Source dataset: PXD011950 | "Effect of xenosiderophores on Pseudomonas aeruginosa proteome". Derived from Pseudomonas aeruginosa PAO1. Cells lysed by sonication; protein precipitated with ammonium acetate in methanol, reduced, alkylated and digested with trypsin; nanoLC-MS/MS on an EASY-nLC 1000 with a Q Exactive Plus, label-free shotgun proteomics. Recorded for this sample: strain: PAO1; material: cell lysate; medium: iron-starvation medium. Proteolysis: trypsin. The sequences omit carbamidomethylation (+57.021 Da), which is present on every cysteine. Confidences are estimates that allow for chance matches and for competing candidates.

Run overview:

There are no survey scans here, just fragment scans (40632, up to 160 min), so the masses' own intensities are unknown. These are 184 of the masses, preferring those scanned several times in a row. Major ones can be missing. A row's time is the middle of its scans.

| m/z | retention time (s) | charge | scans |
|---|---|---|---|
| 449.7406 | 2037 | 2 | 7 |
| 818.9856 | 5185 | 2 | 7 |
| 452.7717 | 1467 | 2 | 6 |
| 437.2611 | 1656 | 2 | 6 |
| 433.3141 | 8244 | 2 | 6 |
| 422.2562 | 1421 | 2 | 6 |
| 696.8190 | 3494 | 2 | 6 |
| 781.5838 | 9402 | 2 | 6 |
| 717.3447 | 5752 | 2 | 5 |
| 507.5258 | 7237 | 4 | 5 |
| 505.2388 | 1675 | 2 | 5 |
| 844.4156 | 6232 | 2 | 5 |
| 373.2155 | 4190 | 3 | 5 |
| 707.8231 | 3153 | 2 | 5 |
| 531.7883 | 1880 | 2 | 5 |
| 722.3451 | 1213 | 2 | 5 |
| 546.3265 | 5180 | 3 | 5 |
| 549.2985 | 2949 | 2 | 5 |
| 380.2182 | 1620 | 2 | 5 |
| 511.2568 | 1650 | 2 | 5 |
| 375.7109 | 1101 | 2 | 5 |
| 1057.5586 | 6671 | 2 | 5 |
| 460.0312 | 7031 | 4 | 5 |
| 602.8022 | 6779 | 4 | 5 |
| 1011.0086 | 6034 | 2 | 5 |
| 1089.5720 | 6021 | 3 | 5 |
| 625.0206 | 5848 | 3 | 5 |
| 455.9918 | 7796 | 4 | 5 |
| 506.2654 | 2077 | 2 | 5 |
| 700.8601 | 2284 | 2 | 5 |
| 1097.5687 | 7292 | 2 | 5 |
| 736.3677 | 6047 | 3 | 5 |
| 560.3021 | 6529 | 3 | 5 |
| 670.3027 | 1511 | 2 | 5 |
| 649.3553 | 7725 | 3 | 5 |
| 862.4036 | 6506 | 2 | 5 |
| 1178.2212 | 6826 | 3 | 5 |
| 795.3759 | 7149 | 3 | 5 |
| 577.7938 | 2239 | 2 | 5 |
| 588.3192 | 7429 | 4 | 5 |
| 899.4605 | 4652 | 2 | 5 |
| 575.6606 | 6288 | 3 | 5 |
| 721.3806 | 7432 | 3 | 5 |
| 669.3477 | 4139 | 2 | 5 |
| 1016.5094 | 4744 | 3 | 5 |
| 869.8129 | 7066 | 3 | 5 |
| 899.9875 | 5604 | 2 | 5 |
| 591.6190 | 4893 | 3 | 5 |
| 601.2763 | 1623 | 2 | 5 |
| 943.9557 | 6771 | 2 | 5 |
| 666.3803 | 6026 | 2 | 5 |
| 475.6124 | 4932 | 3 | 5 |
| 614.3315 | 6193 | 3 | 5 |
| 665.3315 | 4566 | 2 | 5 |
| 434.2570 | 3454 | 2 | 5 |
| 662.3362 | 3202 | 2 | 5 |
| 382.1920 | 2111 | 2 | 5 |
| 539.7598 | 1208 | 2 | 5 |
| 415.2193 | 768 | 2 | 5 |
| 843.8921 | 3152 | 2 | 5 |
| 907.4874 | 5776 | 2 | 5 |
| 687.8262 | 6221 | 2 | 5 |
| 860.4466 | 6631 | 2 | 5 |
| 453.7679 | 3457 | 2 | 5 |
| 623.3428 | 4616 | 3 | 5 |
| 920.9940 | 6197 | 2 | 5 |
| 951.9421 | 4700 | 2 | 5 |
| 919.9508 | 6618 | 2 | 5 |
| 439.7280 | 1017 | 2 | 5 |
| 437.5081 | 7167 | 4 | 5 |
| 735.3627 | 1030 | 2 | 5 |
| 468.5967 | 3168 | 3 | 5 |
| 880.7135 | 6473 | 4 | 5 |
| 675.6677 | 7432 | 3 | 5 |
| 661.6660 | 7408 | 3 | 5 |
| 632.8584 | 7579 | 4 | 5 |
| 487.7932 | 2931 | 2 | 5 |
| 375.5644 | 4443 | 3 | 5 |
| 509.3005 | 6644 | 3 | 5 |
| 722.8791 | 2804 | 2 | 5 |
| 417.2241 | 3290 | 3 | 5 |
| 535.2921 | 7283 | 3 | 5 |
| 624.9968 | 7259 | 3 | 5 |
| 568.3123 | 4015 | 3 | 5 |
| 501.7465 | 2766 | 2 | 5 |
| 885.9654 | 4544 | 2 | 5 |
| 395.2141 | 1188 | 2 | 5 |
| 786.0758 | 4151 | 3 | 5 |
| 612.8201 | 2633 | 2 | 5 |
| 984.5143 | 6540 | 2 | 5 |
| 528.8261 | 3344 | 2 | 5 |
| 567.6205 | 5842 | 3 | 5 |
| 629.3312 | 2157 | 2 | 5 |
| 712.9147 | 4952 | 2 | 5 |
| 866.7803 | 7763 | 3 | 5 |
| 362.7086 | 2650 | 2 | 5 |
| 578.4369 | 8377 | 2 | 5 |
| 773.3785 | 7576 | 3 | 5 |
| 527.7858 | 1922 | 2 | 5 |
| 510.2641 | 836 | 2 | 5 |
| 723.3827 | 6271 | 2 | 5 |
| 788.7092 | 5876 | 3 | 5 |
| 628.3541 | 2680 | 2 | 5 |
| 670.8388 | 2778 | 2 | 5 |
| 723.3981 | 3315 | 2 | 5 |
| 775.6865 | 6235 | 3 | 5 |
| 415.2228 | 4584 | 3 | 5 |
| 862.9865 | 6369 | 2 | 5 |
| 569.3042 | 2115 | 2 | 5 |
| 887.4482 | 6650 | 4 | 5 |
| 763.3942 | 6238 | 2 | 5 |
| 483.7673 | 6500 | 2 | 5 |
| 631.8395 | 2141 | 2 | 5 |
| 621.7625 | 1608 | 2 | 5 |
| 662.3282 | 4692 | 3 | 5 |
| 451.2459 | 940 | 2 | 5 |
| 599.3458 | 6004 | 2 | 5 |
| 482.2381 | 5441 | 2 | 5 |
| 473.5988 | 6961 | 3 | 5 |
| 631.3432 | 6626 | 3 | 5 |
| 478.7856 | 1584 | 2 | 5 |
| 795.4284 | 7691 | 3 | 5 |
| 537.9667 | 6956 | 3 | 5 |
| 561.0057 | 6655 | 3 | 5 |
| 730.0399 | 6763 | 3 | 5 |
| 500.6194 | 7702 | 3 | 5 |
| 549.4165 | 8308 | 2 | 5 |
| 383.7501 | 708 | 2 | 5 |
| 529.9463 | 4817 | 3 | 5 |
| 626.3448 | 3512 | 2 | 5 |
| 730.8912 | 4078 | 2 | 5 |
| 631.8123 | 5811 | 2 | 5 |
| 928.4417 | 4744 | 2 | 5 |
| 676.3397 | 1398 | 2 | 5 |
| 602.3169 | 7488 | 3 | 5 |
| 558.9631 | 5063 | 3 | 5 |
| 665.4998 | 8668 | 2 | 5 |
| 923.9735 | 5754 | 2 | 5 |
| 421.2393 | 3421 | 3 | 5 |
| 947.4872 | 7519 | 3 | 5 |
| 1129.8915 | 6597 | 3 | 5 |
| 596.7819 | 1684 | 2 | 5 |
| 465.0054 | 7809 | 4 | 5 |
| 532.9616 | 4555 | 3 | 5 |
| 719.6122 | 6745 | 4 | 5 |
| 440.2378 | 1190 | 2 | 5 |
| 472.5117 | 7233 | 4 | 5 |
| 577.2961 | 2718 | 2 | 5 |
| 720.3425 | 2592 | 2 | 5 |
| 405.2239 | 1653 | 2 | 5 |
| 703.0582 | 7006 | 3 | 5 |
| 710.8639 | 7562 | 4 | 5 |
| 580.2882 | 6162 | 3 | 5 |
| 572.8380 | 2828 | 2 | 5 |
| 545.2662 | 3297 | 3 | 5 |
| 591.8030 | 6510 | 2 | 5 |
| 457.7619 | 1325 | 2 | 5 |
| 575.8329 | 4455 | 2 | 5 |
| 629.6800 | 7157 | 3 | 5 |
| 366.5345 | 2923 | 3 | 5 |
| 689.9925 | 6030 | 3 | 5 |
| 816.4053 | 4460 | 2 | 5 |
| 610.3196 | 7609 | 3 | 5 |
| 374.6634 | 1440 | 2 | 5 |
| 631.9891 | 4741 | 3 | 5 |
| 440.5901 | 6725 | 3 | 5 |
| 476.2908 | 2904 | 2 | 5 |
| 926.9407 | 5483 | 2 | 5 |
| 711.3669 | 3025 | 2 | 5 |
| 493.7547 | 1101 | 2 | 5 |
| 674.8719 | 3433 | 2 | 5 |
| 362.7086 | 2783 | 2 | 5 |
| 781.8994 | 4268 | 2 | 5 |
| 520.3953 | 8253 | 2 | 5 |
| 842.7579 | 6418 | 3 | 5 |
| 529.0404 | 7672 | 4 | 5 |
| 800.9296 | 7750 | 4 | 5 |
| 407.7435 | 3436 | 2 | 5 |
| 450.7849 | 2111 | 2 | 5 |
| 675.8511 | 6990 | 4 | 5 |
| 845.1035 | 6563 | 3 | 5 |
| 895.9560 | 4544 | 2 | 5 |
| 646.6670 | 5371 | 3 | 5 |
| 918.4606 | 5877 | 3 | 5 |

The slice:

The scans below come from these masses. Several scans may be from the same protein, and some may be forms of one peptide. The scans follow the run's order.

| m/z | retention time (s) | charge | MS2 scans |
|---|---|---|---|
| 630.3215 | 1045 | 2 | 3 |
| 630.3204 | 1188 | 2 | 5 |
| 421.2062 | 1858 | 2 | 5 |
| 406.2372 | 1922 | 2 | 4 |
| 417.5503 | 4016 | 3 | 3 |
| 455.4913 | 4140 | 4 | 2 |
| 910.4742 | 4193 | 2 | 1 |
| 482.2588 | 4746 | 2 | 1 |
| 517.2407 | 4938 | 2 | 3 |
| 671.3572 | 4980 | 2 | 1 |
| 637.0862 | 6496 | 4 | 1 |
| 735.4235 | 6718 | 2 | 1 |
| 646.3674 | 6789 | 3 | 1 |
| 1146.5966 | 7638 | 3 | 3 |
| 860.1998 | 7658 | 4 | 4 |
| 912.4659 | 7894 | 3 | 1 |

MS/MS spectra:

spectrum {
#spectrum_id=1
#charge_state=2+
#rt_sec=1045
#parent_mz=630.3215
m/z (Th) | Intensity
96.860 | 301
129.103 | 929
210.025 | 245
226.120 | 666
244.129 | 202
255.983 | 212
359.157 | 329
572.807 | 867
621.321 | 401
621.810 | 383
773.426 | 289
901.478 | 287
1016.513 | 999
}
Likeliest peptide: DKDQINRGGEK, 0.90
Source protein: Pyochelin synthase PchD (pchD, Q9HWG3)
Matched peaks: 1016.51 is y9 | 129.10 is y1-H2O | 572.81 is y10 2+ | 226.12 is b2-H2O | 621.32 is parent-H2O 2+ | 621.81 is parent-NH3 2+ | 359.16 is b3 | 773.43 is y7 | 901.48 is y8 | 244.13 is b2

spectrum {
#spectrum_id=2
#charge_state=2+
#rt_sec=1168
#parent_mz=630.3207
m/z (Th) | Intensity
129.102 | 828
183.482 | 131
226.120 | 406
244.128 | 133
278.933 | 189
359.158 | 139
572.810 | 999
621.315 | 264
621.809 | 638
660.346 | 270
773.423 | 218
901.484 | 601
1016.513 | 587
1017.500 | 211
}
Same precursor as scan 1, but 2 min later. The peaks in common include that scan's b2, b3, y7, y8, y9 and y10 2+.
Likeliest peptide: DKDQINRGGEK, 0.99
Source protein: Pyochelin synthase PchD (pchD, Q9HWG3)
Matched peaks: 572.81 is y10 2+ | 129.10 is y1-H2O | 621.81 is parent-NH3 2+ | 901.48 is y8 | 1016.51 is y9 | 226.12 is b2-H2O | 660.35 is y6 | 621.32 is parent-H2O 2+ | 773.42 is y7 | 359.16 is b3 | 244.13 is b2

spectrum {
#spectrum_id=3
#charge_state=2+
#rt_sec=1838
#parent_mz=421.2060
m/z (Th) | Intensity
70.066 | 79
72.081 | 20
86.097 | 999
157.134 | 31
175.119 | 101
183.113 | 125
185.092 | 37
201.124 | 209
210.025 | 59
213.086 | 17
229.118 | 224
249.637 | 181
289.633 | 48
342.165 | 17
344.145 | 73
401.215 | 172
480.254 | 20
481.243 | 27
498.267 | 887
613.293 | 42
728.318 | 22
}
Likeliest peptide: LDDPPER, 0.99
Source protein: Pyochelin synthase PchD (pchD, Q9HWG3)
Matched peaks: 86.10 is imm L/I | 498.27 is y4 | 229.12 is b2 | 201.12 is a2 | 249.64 is y4 2+ | 401.22 is y3 | 175.12 is y1 | 70.07 is imm P | 344.15 is b3 | 613.29 is y5 | 185.09 is DP-CO internal | 481.24 is y4-NH3 | 728.32 is y6 | 480.25 is y4-H2O | 213.09 is DP internal

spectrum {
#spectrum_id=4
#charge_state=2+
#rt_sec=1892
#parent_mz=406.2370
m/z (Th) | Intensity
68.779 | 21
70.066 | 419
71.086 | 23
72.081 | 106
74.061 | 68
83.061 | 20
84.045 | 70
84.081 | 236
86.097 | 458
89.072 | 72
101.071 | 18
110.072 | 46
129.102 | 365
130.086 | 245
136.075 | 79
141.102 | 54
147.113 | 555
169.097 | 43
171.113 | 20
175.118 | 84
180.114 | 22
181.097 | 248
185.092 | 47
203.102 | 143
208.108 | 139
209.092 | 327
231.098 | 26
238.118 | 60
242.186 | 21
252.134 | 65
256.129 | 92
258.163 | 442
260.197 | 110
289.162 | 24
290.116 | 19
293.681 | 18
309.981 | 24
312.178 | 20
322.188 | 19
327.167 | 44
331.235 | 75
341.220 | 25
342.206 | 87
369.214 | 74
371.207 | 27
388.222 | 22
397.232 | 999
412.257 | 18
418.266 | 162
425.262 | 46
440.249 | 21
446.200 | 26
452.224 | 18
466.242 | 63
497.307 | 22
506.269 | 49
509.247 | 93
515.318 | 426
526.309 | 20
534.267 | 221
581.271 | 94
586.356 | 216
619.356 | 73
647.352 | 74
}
Likeliest peptide: QPAPSALK, 0.99
Source protein: Pyochelin synthase PchD (pchD, Q9HWG3)
Matched peaks: 397.23 is parent-H2O 2+ | 147.11 is y1 | 86.10 is imm L/I | 258.16 is y5 2+ | 515.32 is y5 | 70.07 is imm P | 129.10 is y1-H2O | 209.09 is b2-NH3 | 130.09 is y1-NH3 | 84.08 is imm K-NH3 | 534.27 is b6-H2O | 586.36 is y6 | 418.27 is y4 | 208.11 is b2-H2O | 260.20 is y2 | 256.13 is APS internal | 342.21 is y7 2+ | 331.24 is y3 | 647.35 is b7-H2O | 369.21 is PSAL internal | 84.05 is imm Q-NH3 | 238.12 is APS-H2O internal | 141.10 is PA-CO internal | 185.09 is PS internal | 327.17 is APSA internal | 169.10 is PA internal | 497.31 is y5-H2O | 242.19 is y2-H2O | 293.68 is y6 2+ | 101.07 is a1

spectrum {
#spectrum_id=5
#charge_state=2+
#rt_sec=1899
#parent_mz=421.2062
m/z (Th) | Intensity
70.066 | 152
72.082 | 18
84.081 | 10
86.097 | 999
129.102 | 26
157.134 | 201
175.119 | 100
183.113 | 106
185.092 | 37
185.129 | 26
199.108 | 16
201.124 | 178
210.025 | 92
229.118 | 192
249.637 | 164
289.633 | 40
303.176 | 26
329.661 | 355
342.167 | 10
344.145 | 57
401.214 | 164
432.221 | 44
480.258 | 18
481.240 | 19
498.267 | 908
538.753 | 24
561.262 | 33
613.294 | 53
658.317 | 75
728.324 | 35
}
The same precursor as scan 3. The peaks in common include that scan's b2, b3, y1, y3, y4, y4 2+, y5 and y6.
Likeliest peptide: LDDPPER, 0.99
Source protein: Pyochelin synthase PchD (pchD, Q9HWG3)
Matched peaks: 86.10 is imm L/I | 498.27 is y4 | 229.12 is b2 | 201.12 is a2 | 401.21 is y3 | 249.64 is y4 2+ | 70.07 is imm P | 175.12 is y1 | 344.15 is b3 | 613.29 is y5 | 728.32 is y6 | 481.24 is y4-NH3 | 480.26 is y4-H2O

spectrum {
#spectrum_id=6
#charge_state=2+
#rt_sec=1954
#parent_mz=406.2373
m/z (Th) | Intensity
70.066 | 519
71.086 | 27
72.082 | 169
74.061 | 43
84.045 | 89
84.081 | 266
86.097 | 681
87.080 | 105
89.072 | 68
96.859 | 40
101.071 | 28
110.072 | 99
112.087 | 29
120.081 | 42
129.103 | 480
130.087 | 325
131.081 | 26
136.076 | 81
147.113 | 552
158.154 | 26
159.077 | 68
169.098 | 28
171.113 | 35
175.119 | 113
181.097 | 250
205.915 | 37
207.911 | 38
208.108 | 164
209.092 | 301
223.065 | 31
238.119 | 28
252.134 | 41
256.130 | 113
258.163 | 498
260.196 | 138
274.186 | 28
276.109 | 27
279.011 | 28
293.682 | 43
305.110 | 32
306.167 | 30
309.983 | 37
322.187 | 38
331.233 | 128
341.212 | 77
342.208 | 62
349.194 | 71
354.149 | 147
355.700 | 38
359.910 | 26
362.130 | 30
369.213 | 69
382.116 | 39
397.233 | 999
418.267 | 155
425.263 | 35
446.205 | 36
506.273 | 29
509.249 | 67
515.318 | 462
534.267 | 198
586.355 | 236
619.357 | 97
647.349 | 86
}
Same precursor as scan 4. Recurring here: that scan's y2, y3, y4, y5, y5 2+, y6, y6 2+ and y7 2+.
Likeliest peptide: QPAPSALK, 0.99
Source protein: Pyochelin synthase PchD (pchD, Q9HWG3)
Matched peaks: 397.23 is parent-H2O 2+ | 86.10 is imm L/I | 147.11 is y1 | 70.07 is imm P | 258.16 is y5 2+ | 129.10 is y1-H2O | 515.32 is y5 | 130.09 is y1-NH3 | 209.09 is b2-NH3 | 84.08 is imm K-NH3 | 586.36 is y6 | 534.27 is b6-H2O | 208.11 is b2-H2O | 418.27 is y4 | 260.20 is y2 | 331.23 is y3 | 256.13 is APS internal | 84.05 is imm Q-NH3 | 647.35 is b7-H2O | 369.21 is PSAL internal | 159.08 is SA internal | 342.21 is y7 2+ | 293.68 is y6 2+ | 169.10 is PA internal | 101.07 is a1 | 238.12 is APS-H2O internal | 131.08 is SA-CO internal

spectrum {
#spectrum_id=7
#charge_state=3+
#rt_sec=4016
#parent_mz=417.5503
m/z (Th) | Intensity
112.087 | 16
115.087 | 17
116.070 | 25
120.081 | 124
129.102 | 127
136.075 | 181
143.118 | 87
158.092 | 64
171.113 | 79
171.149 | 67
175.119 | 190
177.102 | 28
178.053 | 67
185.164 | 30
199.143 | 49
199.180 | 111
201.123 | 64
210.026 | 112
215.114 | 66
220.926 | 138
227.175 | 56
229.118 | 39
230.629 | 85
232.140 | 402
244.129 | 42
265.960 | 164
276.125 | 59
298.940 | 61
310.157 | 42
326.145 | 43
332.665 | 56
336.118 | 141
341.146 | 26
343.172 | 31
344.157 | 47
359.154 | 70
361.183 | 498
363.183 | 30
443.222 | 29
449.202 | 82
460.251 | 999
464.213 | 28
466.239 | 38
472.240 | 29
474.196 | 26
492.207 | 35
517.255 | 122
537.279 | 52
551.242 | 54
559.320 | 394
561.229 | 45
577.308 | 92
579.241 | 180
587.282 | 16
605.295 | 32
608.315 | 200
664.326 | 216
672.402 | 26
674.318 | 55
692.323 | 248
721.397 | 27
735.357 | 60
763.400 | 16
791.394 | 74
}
Likeliest peptide: DKDGYLVVEGR, 0.99
Source protein: Pyochelin synthase PchD (pchD, Q9HWG3)
Matched peaks: 460.25 is y4 | 361.18 is y3 | 232.14 is y2 | 559.32 is y5 | 692.32 is b6 | 664.33 is a6 | 175.12 is y1 | 136.08 is imm Y | 579.24 is b5 | 336.12 is DGY internal | 230.63 is y4 2+ | 449.20 is DGYL internal | 791.39 is b7 | 359.15 is b3 | 171.15 is VV-CO internal | 215.11 is y2-NH3 | 201.12 is VE-CO internal | 158.09 is y1-NH3 | 674.32 is b6-H2O | 551.24 is a5 | 199.14 is VV internal | 344.16 is y3-NH3 | 561.23 is b5-H2O | 244.13 is b2 | 229.12 is VE internal | 343.17 is y3-H2O | 443.22 is y4-NH3 | 464.21 is KDGY internal | 672.40 is y6 | 341.15 is b3-H2O | 112.09 is imm R-NH3 | 763.40 is a7

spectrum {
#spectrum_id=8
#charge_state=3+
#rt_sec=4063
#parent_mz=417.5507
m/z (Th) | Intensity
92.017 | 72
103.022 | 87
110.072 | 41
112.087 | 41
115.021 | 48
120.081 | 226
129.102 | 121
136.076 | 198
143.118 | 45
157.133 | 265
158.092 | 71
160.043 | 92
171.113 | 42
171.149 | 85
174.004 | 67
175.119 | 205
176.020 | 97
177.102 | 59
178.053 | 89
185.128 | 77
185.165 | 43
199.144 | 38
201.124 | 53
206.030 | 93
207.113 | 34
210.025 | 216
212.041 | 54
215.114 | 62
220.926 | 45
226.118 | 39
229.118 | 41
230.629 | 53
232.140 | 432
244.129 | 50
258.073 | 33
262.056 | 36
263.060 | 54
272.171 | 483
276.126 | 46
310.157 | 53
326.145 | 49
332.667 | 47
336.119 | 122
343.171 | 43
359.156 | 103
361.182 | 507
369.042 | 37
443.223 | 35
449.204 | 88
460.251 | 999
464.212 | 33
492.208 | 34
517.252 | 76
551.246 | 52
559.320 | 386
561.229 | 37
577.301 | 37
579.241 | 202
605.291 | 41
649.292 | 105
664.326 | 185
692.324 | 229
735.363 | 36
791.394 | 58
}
The same precursor as scan 7. Recurring here: that scan's b6, b7, y1, y2, y3, y4, y4 2+ and y5.
Likeliest peptide: DKDGYLVVEGR, 0.98
Source protein: Pyochelin synthase PchD (pchD, Q9HWG3)
Matched peaks: 460.25 is y4 | 361.18 is y3 | 232.14 is y2 | 559.32 is y5 | 692.32 is b6 | 175.12 is y1 | 579.24 is b5 | 136.08 is imm Y | 664.33 is a6 | 336.12 is DGY internal | 359.16 is b3 | 449.20 is DGYL internal | 171.15 is VV-CO internal | 158.09 is y1-NH3 | 215.11 is y2-NH3 | 791.39 is b7 | 230.63 is y4 2+ | 201.12 is VE-CO internal | 551.25 is a5 | 244.13 is b2 | 343.17 is y3-H2O | 112.09 is imm R-NH3 | 229.12 is VE internal | 226.12 is b2-H2O | 199.14 is VV internal | 561.23 is b5-H2O | 443.22 is y4-NH3 | 464.21 is KDGY internal

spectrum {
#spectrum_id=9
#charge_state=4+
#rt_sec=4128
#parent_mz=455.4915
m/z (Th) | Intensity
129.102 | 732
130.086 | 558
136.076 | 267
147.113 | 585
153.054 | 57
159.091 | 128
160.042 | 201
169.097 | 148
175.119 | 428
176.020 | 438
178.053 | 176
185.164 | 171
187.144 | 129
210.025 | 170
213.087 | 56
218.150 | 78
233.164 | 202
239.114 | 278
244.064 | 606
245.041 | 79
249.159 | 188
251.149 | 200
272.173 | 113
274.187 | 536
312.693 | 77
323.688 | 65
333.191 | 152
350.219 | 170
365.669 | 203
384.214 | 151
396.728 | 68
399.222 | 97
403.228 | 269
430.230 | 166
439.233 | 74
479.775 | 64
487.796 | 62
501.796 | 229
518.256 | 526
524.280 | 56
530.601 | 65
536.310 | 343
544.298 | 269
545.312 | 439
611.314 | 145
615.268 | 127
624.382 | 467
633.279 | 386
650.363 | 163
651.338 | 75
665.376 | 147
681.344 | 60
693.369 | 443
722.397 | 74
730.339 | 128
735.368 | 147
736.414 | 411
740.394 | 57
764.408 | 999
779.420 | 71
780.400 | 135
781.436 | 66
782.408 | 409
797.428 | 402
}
Likeliest peptide: VLHTQGRPLSPDDEVR, 0.99
Source protein: Pyochelin synthase PchD (pchD, Q9HWG3)
Matched peaks: 274.19 is y2 | 518.26 is y4 | 545.31 is b10 2+ | 175.12 is y1 | 633.28 is y5 | 536.31 is b10-H2O 2+ | 403.23 is y3 | 501.80 is b9 2+ | 365.67 is y6 2+ | 185.16 is a2 | 350.22 is b3 | 735.37 is y13 2+ | 730.34 is y6 | 615.27 is y5-H2O | 396.73 is b7 2+

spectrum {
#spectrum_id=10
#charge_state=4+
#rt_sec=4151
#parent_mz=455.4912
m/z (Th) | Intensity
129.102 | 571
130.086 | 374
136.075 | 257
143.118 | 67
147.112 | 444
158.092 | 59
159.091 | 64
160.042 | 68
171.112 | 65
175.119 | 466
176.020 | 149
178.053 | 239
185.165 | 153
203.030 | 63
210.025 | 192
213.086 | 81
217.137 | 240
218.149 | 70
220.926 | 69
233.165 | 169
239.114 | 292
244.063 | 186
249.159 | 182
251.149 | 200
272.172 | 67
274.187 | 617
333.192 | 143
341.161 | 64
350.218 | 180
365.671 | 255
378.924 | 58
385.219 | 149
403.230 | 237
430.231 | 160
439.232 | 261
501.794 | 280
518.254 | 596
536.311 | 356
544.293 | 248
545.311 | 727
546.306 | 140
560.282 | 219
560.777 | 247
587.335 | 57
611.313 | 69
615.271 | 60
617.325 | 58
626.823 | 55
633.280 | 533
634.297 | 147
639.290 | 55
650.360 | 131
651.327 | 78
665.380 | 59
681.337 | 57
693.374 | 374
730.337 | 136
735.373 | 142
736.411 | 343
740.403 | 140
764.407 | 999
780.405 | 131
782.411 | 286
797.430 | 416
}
Same precursor as scan 9 and at about the same time. Recurring here: that scan's y1, y2, y3, y4, y5, y6, y6 2+ and y13 2+.
Likeliest peptide: VLHTQGRPLSPDDEVR, 0.99
Source protein: Pyochelin synthase PchD (pchD, Q9HWG3)
Matched peaks: 545.31 is b10 2+ | 274.19 is y2 | 518.25 is y4 | 633.28 is y5 | 175.12 is y1 | 536.31 is b10-H2O 2+ | 501.79 is b9 2+ | 365.67 is y6 2+ | 403.23 is y3 | 350.22 is b3 | 185.17 is a2 | 385.22 is y3-H2O | 735.37 is y13 2+ | 730.34 is y6 | 615.27 is y5-H2O | 158.09 is y1-NH3

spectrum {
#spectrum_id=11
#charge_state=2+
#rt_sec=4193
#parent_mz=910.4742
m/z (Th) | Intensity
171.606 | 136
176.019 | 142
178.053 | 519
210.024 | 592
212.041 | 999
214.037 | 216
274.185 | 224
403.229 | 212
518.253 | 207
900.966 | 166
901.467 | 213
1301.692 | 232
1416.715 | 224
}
Likeliest peptide: VLHTQGRPLSPDDEVR with an M+1 precursor, 0.60
Source protein: Pyochelin synthase PchD (pchD, Q9HWG3), if the peptide is right
Matched peaks: 1301.69 is b12 | 1416.72 is b13 | 274.19 is y2 | 901.47 is parent-NH3 2+ | 403.23 is y3 | 518.25 is y4 | 900.97 is parent-H2O 2+

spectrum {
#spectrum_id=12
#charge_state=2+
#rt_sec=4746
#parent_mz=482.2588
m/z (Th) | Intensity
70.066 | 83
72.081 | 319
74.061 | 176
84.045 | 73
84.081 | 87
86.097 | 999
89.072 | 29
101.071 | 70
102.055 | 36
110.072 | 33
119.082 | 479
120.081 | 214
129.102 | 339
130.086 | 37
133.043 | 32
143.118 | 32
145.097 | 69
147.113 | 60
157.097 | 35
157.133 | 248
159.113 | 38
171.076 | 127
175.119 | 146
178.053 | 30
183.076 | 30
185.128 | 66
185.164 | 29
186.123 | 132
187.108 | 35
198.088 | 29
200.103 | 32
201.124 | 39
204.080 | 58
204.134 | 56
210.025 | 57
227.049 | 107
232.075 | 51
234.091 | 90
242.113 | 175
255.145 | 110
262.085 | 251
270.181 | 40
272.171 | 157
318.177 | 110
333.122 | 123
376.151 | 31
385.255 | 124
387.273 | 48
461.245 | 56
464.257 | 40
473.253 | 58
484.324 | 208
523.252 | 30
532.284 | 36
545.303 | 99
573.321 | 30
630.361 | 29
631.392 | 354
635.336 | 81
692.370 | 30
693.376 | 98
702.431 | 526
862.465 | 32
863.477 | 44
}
Likeliest peptide: TCAFVIPR, 0.99
Source protein: Pyochelin synthase PchD (pchD, Q9HWG3)
Matched peaks: 86.10 is imm L/I | 702.43 is y6 | 631.39 is y5 | 72.08 is imm V | 262.09 is b2 | 120.08 is imm F | 484.32 is y4 | 74.06 is a1 | 272.17 is y2 | 175.12 is y1 | 385.26 is y3 | 333.12 is b3 | 255.15 is y2-NH3 | 234.09 is a2 | 70.07 is imm P | 473.25 is parent-H2O 2+ | 204.08 is CA-CO internal | 232.08 is CA internal | 133.04 is imm C(cam) | 862.47 is y7

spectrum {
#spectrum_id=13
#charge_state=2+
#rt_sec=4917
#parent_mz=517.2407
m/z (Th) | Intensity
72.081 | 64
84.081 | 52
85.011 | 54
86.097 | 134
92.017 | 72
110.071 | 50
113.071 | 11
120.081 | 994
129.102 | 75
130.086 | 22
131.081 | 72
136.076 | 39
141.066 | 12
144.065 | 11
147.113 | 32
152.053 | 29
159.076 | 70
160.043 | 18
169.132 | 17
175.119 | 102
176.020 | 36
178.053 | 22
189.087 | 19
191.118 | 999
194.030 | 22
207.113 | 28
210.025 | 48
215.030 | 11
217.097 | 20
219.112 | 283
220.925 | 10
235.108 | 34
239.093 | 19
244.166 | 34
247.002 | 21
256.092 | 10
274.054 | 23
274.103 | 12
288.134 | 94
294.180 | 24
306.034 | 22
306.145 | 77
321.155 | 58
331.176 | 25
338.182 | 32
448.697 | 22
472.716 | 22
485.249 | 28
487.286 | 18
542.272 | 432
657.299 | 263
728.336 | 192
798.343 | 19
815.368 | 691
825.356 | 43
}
Likeliest peptide: AFSADGFYR, 0.99
Source protein: Pyochelin synthase PchD (pchD, Q9HWG3)
Matched peaks: 191.12 is a2 | 120.08 is imm F | 815.37 is y7 | 542.27 is y4 | 219.11 is b2 | 657.30 is y5 | 728.34 is y6 | 175.12 is y1 | 288.13 is b3-H2O | 306.15 is b3 | 131.08 is SA-CO internal | 159.08 is SA internal | 321.16 is y2-NH3 | 136.08 is imm Y | 235.11 is FS internal | 338.18 is y2 | 485.25 is y3 | 207.11 is FS-CO internal | 472.72 is y8-H2O 2+ | 217.10 is FS-H2O internal | 798.34 is y7-NH3 | 141.07 is SA-H2O internal | 274.10 is SAD internal | 256.09 is SAD-H2O internal

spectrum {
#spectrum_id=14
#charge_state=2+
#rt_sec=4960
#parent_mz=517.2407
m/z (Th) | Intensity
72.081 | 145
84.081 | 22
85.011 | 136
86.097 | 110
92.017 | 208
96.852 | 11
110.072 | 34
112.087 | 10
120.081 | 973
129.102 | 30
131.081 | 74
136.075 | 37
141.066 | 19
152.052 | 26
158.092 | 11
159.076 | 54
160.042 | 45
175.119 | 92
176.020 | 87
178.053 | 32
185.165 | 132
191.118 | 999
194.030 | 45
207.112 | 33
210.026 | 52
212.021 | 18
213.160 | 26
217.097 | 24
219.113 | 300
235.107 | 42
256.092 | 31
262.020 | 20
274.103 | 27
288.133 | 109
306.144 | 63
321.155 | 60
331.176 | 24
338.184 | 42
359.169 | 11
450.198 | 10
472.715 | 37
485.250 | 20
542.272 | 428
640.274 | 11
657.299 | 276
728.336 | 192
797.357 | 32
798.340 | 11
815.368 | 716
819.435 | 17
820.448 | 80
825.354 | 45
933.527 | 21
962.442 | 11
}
The same precursor as scan 13. The peaks in common include scan 13's b3, y1, y2, y3, y4, y5, y6 and y7.
Likeliest peptide: AFSADGFYR, 0.99
Source protein: Pyochelin synthase PchD (pchD, Q9HWG3)
Matched peaks: 191.12 is a2 | 120.08 is imm F | 815.37 is y7 | 542.27 is y4 | 219.11 is b2 | 657.30 is y5 | 728.34 is y6 | 288.13 is b3-H2O | 175.12 is y1 | 131.08 is SA-CO internal | 306.14 is b3 | 321.16 is y2-NH3 | 159.08 is SA internal | 338.18 is y2 | 235.11 is FS internal | 136.08 is imm Y | 472.72 is y8-H2O 2+ | 207.11 is FS-CO internal | 797.36 is y7-H2O | 256.09 is SAD-H2O internal | 274.10 is SAD internal | 217.10 is FS-H2O internal | 485.25 is y3 | 141.07 is SA-H2O internal | 158.09 is y1-NH3 | 359.17 is b4-H2O | 640.27 is y5-NH3 | 798.34 is y7-NH3 | 962.44 is y8 | 112.09 is imm R-NH3

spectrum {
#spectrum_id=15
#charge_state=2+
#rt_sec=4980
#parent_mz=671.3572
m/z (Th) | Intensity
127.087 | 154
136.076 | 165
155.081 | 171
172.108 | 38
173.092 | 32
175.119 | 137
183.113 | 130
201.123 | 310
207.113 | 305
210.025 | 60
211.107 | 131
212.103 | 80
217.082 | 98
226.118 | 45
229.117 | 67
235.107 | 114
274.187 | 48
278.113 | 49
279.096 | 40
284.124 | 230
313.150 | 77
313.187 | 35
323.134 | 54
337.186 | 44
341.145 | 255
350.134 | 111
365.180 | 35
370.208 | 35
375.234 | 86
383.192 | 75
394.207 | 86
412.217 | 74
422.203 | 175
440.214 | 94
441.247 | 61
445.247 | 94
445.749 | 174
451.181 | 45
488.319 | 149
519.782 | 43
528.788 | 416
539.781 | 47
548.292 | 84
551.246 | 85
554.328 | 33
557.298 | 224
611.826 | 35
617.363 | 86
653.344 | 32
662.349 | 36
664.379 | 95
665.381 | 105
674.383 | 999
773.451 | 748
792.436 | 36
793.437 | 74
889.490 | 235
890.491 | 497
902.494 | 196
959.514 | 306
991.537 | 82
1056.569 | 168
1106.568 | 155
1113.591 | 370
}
Likeliest peptide: EVGPGEVGELTVR, 0.99
Source protein: Pyochelin synthase PchD (pchD, Q9HWG3)
Matched peaks: 674.38 is y6 | 773.45 is y7 | 528.79 is y10 2+ | 1113.59 is y11 | 201.12 is a2 | 959.51 is y9 | 341.15 is GPGE internal | 284.12 is PGE internal | 557.30 is y11 2+ | 902.49 is y8 | 422.20 is b5-H2O | 155.08 is GP internal | 1056.57 is y10 | 127.09 is GP-CO internal | 488.32 is y4 | 175.12 is y1 | 211.11 is b2-H2O | 440.21 is b5 | 375.23 is y3 | 617.36 is y5 | 551.25 is b6-H2O | 548.29 is y11-H2O 2+ | 212.10 is GPG internal | 383.19 is b4 | 412.22 is a5 | 229.12 is b2 | 274.19 is y2 | 519.78 is y10-H2O 2+ | 662.35 is parent-H2O 2+ | 365.18 is b4-H2O
Likely also present: AYDTPQGTAIFR [z=2] - 235.11 is b2 | 350.13 is b3 | 451.18 is b4 | 664.38 is y6 | 792.44 is y7 | 889.49 is y8

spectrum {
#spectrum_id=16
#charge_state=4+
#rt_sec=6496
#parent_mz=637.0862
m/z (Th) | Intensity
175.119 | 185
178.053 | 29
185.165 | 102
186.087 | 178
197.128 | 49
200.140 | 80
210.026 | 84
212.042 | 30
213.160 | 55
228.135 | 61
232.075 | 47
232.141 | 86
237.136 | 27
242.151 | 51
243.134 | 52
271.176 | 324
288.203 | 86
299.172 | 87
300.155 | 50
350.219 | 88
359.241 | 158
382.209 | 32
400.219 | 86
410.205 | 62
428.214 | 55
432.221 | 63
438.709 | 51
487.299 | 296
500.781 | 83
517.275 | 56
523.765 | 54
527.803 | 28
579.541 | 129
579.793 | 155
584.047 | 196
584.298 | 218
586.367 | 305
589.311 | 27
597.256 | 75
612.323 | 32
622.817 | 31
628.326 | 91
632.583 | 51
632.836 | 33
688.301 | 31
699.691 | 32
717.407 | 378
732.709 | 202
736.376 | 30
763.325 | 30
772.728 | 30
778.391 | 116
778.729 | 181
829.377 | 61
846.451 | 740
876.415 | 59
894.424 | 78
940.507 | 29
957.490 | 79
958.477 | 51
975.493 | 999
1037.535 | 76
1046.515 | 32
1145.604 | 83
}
Likeliest peptide: VLHTQGRPLSPDDEVRVVDAEGR, 0.90
Source protein: Pyochelin synthase PchD (pchD, Q9HWG3)
Matched peaks: 975.49 is y18-NH3 2+ | 584.30 is y21 4+ 13C | 732.71 is y20 3+ | 584.05 is y21 4+ | 175.12 is y1 | 778.73 is y21 3+ 13C | 778.39 is y21 3+ | 185.17 is a2 | 350.22 is b3 | 232.14 is y2 | 500.78 is y9 2+ | 432.22 is y4 | 213.16 is b2 | 632.58 is parent-H2O 4+ | 632.84 is parent-H2O 4+ 13C | 622.82 is y11 2+

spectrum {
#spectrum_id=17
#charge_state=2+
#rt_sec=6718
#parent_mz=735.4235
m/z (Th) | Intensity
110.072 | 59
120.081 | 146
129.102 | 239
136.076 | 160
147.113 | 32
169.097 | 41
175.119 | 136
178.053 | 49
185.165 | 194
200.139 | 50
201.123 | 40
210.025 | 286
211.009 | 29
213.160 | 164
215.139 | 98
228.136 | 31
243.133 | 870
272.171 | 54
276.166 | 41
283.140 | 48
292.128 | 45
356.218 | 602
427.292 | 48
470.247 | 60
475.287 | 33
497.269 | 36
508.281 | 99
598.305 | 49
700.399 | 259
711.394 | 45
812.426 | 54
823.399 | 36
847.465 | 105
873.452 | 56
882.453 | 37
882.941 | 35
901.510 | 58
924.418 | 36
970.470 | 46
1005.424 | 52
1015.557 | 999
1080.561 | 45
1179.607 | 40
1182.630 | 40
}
Likeliest peptide: IELVPAFPQTGIGK, 0.99
Source protein: Pyochelin synthase PchD (pchD, Q9HWG3)
Matched peaks: 1015.56 is y10 | 243.13 is b2 | 356.22 is b3 | 700.40 is y7 | 129.10 is y1-H2O | 185.17 is LV-CO internal | 213.16 is LV internal | 120.08 is imm F | 847.47 is y8 | 508.28 is y10 2+ | 215.14 is a2 | 169.10 is PA internal | 497.27 is PQTGI internal | 475.29 is y5 | 147.11 is y1 | 228.14 is GIG internal

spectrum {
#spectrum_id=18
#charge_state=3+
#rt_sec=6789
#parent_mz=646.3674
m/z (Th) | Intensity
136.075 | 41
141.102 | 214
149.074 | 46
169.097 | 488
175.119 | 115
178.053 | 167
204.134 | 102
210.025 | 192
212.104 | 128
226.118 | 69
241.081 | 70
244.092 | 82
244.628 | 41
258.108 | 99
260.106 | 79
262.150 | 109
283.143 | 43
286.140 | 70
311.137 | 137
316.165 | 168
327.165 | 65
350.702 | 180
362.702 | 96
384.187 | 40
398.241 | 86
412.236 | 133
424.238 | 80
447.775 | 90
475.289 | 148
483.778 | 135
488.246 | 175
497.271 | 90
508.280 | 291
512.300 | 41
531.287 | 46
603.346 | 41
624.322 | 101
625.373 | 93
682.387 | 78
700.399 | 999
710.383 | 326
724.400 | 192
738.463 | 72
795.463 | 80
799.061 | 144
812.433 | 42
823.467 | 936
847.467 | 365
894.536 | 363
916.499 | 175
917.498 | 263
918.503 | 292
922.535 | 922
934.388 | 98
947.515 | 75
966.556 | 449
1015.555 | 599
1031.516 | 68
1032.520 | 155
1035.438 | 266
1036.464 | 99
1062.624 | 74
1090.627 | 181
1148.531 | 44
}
Against scan 17, this peptide measures about 467.25 Da heavier. The peaks in common include scan 17's y5, y7, y8, y10 and y10 2+. Shifted by that mass: scan 17's b2 to 710.38 (b6 here), b3 to 823.47 (b7 here).
Likeliest peptide: VPDRIELVPAFPQTGIGK, 0.99
Source protein: Pyochelin synthase PchD (pchD, Q9HWG3)
Matched peaks: 700.40 is y7 | 823.47 is b7 | 922.54 is b8 | 1015.56 is y10 | 169.10 is PA internal | 847.47 is y8 | 894.54 is a8 | 710.38 is b6 | 918.50 is y9 | 508.28 is y10 2+ | 141.10 is PA-CO internal | 724.40 is PDRIEL internal | 1090.63 is b10 | 350.70 is y7 2+ | 316.17 is PAF internal | 475.29 is y5 | 412.24 is b7 2+ | 204.13 is y2 | 497.27 is PQTGI internal | 424.24 is y8 2+ | 682.39 is y7-H2O | 1062.62 is a10 | 226.12 is b4-NH3 2+ | 327.17 is PQT internal | 603.35 is y6 | 384.19 is PQTG internal

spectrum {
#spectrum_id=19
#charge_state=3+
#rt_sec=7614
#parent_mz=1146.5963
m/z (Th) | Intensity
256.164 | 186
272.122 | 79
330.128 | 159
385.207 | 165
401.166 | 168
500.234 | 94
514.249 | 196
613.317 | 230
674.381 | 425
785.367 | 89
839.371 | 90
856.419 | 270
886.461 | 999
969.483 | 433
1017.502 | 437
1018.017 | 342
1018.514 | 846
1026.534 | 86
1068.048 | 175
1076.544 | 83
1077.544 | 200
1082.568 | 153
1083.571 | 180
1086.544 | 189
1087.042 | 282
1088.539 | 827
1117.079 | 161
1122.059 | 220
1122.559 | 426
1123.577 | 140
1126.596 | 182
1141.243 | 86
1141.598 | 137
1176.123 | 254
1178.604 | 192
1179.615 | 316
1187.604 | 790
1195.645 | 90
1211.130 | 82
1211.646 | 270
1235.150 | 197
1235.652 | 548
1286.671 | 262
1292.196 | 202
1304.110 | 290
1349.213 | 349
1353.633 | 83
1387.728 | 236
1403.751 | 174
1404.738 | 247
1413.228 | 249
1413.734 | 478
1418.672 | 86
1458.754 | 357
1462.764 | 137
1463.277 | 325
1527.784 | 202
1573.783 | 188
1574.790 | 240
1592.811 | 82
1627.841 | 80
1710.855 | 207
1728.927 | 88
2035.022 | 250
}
Likeliest peptide: IAAEEVENLLIAHPQVHDATVVAMPDSLLGER, 0.99
Source protein: Pyochelin synthase PchD (pchD, Q9HWG3)
Matched peaks: 886.46 is y8 | 1088.54 is y10 | 1187.60 is y11 | 1235.65 is y23 2+ 13C | 1413.73 is y26 2+ 13C | 1017.50 is y9 | 969.48 is b9 | 1122.56 is y21 2+ 13C | 674.38 is y6 | 1458.75 is y14 | 1018.02 is y19 2+ | 1463.28 is y27 2+ 13C | 1087.04 is y20 2+ 13C | 1286.67 is y12 | 2035.02 is y19 | 1413.23 is y26 2+ | 1574.79 is y15 13C | 1387.73 is y13 | 613.32 is b6 | 1122.06 is y21 2+ | 1710.86 is y16 | 1077.54 is y20-H2O 2+ | 1235.15 is y23 2+ | 514.25 is b5 | 1178.60 is y22 2+ | 1086.54 is y20 2+ | 1573.78 is y15 | 256.16 is b3 | 1083.57 is b10 13C | 1068.05 is b20-NH3 2+ | 1403.75 is b13 | 401.17 is AAEE internal | 385.21 is b4 | 1117.08 is b21-H2O 2+ | 330.13 is AEE internal | 1082.57 is b10 | 1462.76 is y27 2+ | 839.37 is b8-NH3 | 1195.65 is b11 | 1076.54 is b20 2+ | 1211.13 is b23 2+ | 272.12 is AAE internal

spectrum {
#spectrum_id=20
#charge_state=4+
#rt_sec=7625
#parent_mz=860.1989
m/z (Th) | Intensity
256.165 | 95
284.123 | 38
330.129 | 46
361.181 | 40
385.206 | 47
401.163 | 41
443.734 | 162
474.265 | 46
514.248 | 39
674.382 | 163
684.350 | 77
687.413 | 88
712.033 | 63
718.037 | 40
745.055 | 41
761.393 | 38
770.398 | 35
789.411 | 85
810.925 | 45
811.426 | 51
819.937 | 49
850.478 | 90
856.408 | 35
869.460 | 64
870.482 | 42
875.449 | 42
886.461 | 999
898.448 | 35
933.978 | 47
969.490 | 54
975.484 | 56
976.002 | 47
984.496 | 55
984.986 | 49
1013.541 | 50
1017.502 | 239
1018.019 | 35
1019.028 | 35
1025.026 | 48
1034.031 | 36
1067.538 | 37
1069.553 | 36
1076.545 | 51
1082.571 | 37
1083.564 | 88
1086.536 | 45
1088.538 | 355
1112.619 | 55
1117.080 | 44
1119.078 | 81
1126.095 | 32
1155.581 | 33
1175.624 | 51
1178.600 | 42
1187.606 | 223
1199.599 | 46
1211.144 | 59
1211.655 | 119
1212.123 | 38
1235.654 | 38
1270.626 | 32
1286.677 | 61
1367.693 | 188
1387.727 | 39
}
Same neutral mass as scan 19, at another charge and at about the same time. The peaks in common include that scan's y9, y10, y11, y12, y13, y19 2+, y20 2+ and y22 2+.
Likeliest peptide: IAAEEVENLLIAHPQVHDATVVAMPDSLLGER, 0.99
Source protein: Pyochelin synthase PchD (pchD, Q9HWG3)
Matched peaks: 886.46 is y8 | 1088.54 is y10 | 1017.50 is y9 | 1187.61 is y11 | 674.38 is y6 | 443.73 is y8 2+ | 1211.66 is b23 2+ 13C | 256.17 is b3 | 789.41 is y7 | 684.35 is b19 3+ | 1286.68 is y12 | 1211.14 is b23 2+ | 969.49 is b9 | 1175.62 is b22 2+ | 1076.55 is b20 2+ | 385.21 is b4 | 330.13 is AEE internal | 474.27 is y4 | 1086.54 is y20 2+ | 1117.08 is b21-H2O 2+ | 1178.60 is y22 2+ | 401.16 is AAEE internal | 361.18 is y3 | 718.04 is b20 3+ | 1387.73 is y13 | 514.25 is b5 | 1067.54 is b20-H2O 2+ | 1082.57 is b10 | 1018.02 is y19 2+ | 856.41 is b8 | 1126.10 is b21 2+

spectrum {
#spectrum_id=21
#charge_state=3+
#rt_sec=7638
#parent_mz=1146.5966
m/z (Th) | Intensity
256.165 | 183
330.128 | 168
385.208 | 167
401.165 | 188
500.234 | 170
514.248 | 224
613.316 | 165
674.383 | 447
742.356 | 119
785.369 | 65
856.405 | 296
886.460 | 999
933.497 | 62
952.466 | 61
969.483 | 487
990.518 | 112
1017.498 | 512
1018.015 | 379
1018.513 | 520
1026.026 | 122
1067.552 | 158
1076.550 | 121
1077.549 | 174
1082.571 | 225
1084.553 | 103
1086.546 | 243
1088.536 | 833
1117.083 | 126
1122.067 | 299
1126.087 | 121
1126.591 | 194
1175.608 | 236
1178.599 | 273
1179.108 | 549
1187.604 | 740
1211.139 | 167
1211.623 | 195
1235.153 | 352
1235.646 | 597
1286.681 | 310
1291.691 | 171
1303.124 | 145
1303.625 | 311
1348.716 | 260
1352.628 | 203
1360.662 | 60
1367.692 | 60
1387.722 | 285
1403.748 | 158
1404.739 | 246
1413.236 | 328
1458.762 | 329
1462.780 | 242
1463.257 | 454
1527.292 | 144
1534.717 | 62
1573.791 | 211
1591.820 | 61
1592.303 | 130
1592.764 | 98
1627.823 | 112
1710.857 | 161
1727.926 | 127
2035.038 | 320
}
Same precursor as scan 19 and at about the same time. Shared peaks include scan 19's y19, y19 2+, y20 2+, y21 2+, y22 2+, y23 2+, y26 2+ and y27 2+.
Likeliest peptide: IAAEEVENLLIAHPQVHDATVVAMPDSLLGER, 0.99
Source protein: Pyochelin synthase PchD (pchD, Q9HWG3)
Matched peaks: 886.46 is y8 | 1088.54 is y10 | 1187.60 is y11 | 1235.65 is y23 2+ 13C | 1179.11 is y22 2+ 13C | 1018.51 is y19 2+ 13C | 1017.50 is y9 | 969.48 is b9 | 674.38 is y6 | 1018.02 is y19 2+ | 1235.15 is y23 2+ | 1458.76 is y14 | 1413.24 is y26 2+ | 2035.04 is y19 | 1286.68 is y12 | 1122.07 is y21 2+ | 856.41 is b8 | 1387.72 is y13 | 1178.60 is y22 2+ | 1348.72 is y25 2+ | 1404.74 is y26-NH3 2+ | 1086.55 is y20 2+ | 1462.78 is y27 2+ | 1175.61 is b22 2+ | 1082.57 is b10 | 514.25 is b5 | 1573.79 is y15 | 1126.59 is b21 2+ 13C | 401.17 is AAEE internal | 256.17 is b3 | 1077.55 is y20-H2O 2+ | 1291.69 is y24 2+ | 330.13 is AEE internal | 1211.14 is b23 2+ | 385.21 is b4 | 613.32 is b6 | 1710.86 is y16 | 1067.55 is b20-H2O 2+ | 1403.75 is b13 | 1527.29 is y28 2+ | 1727.93 is b16 | 1117.08 is b21-H2O 2+ | 1026.03 is b19 2+ | 1126.09 is b21 2+ | 1076.55 is b20 2+ | 742.36 is b7 | 990.52 is b18 2+ | 1591.82 is y29 2+ | 952.47 is b9-NH3

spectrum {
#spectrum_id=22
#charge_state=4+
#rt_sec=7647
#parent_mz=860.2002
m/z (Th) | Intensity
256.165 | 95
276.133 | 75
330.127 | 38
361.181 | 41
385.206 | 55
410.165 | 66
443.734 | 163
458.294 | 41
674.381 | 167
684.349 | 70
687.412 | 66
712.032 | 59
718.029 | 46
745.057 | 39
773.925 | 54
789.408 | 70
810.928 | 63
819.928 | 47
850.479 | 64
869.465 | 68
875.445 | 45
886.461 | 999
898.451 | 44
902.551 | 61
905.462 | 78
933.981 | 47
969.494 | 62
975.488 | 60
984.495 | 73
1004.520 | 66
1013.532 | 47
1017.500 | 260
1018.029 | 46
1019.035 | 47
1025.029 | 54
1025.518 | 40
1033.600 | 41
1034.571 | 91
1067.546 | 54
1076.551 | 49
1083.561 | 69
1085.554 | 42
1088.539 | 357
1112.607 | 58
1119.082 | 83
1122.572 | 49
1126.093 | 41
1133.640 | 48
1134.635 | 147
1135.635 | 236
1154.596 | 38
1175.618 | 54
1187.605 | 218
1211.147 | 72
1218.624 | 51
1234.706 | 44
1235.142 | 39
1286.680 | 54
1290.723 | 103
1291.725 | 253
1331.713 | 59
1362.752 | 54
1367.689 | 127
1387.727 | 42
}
Same neutral mass as scan 21, in a different charge state and at about the same time. Shared peaks include that scan's y8, y9, y10, y11, y12, y13, y19 2+ and y23 2+.
Likeliest peptide: IAAEEVENLLIAHPQVHDATVVAMPDSLLGER, 0.90
Source protein: Pyochelin synthase PchD (pchD, Q9HWG3)
Matched peaks: 886.46 is y8 | 1088.54 is y10 | 1017.50 is y9 | 1187.61 is y11 | 674.38 is y6 | 443.73 is y8 2+ | 256.17 is b3 | 905.46 is y17 2+ | 1211.15 is b23 2+ | 684.35 is b19 3+ | 789.41 is y7 | 969.49 is b9 | 385.21 is b4 | 1175.62 is b22 2+ | 1286.68 is y12 | 1067.55 is b20-H2O 2+ | 1076.55 is b20 2+ | 718.03 is b20 3+ | 1018.03 is y19 2+ | 1387.73 is y13 | 361.18 is y3 | 1126.09 is b21 2+ | 1235.14 is y23 2+ | 330.13 is AEE internal

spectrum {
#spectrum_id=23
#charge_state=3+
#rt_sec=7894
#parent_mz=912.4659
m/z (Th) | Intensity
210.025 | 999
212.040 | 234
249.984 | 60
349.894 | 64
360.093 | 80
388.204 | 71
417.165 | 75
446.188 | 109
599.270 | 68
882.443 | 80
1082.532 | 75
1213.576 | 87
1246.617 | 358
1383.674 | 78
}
Likeliest peptide: VEPVLGCQLQQVLGMAEGLICYTR with an M+1 precursor, 0.60
Source protein: Pyochelin synthase PchD (pchD, Q9HWG3), if the peptide is right
Matched peaks: 1213.58 is y10 | 882.44 is y7 | 1383.67 is y12 | 1082.53 is y9 | 599.27 is y4

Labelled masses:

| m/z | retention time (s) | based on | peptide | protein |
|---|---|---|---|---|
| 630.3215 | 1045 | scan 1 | DKDQINRGGEK | pchD |
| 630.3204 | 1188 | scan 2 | DKDQINRGGEK | pchD |
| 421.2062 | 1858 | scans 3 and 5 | LDDPPER | pchD |
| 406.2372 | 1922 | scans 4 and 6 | QPAPSALK | pchD |
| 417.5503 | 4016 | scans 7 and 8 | DKDGYLVVEGR | pchD |
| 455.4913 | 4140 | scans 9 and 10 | VLHTQGRPLSPDDEVR | pchD |
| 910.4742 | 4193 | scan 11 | VLHTQGRPLSPDDEVR with an M+1 precursor (uncertain) | pchD, if the peptide is right |
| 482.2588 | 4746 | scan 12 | TCAFVIPR | pchD |
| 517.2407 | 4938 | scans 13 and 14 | AFSADGFYR | pchD |
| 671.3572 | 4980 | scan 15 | EVGPGEVGELTVR | pchD |
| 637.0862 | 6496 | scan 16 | VLHTQGRPLSPDDEVRVVDAEGR | pchD |
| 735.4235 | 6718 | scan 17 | IELVPAFPQTGIGK | pchD |
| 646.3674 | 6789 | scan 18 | VPDRIELVPAFPQTGIGK | pchD |
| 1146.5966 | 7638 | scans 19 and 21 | IAAEEVENLLIAHPQVHDATVVAMPDSLLGER | pchD |
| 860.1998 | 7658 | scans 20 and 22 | IAAEEVENLLIAHPQVHDATVVAMPDSLLGER | pchD |
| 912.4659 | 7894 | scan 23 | VEPVLGCQLQQVLGMAEGLICYTR with an M+1 precursor (uncertain) | pchD, if the peptide is right |

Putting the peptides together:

- Scans 1, 2, 3, 4, 5, 6, 7, 8, 9, 10, 12, 13, 14, 15, 16, 17, 18, 19, 20, 21 and 22: 12 peptides of Pyochelin synthase PchD (pchD, Q9HWG3). These scans cover residues 352-394, 412-420, 428-497 and 512-529 of its 547 residues. Scans 11 and 23 may belong here too.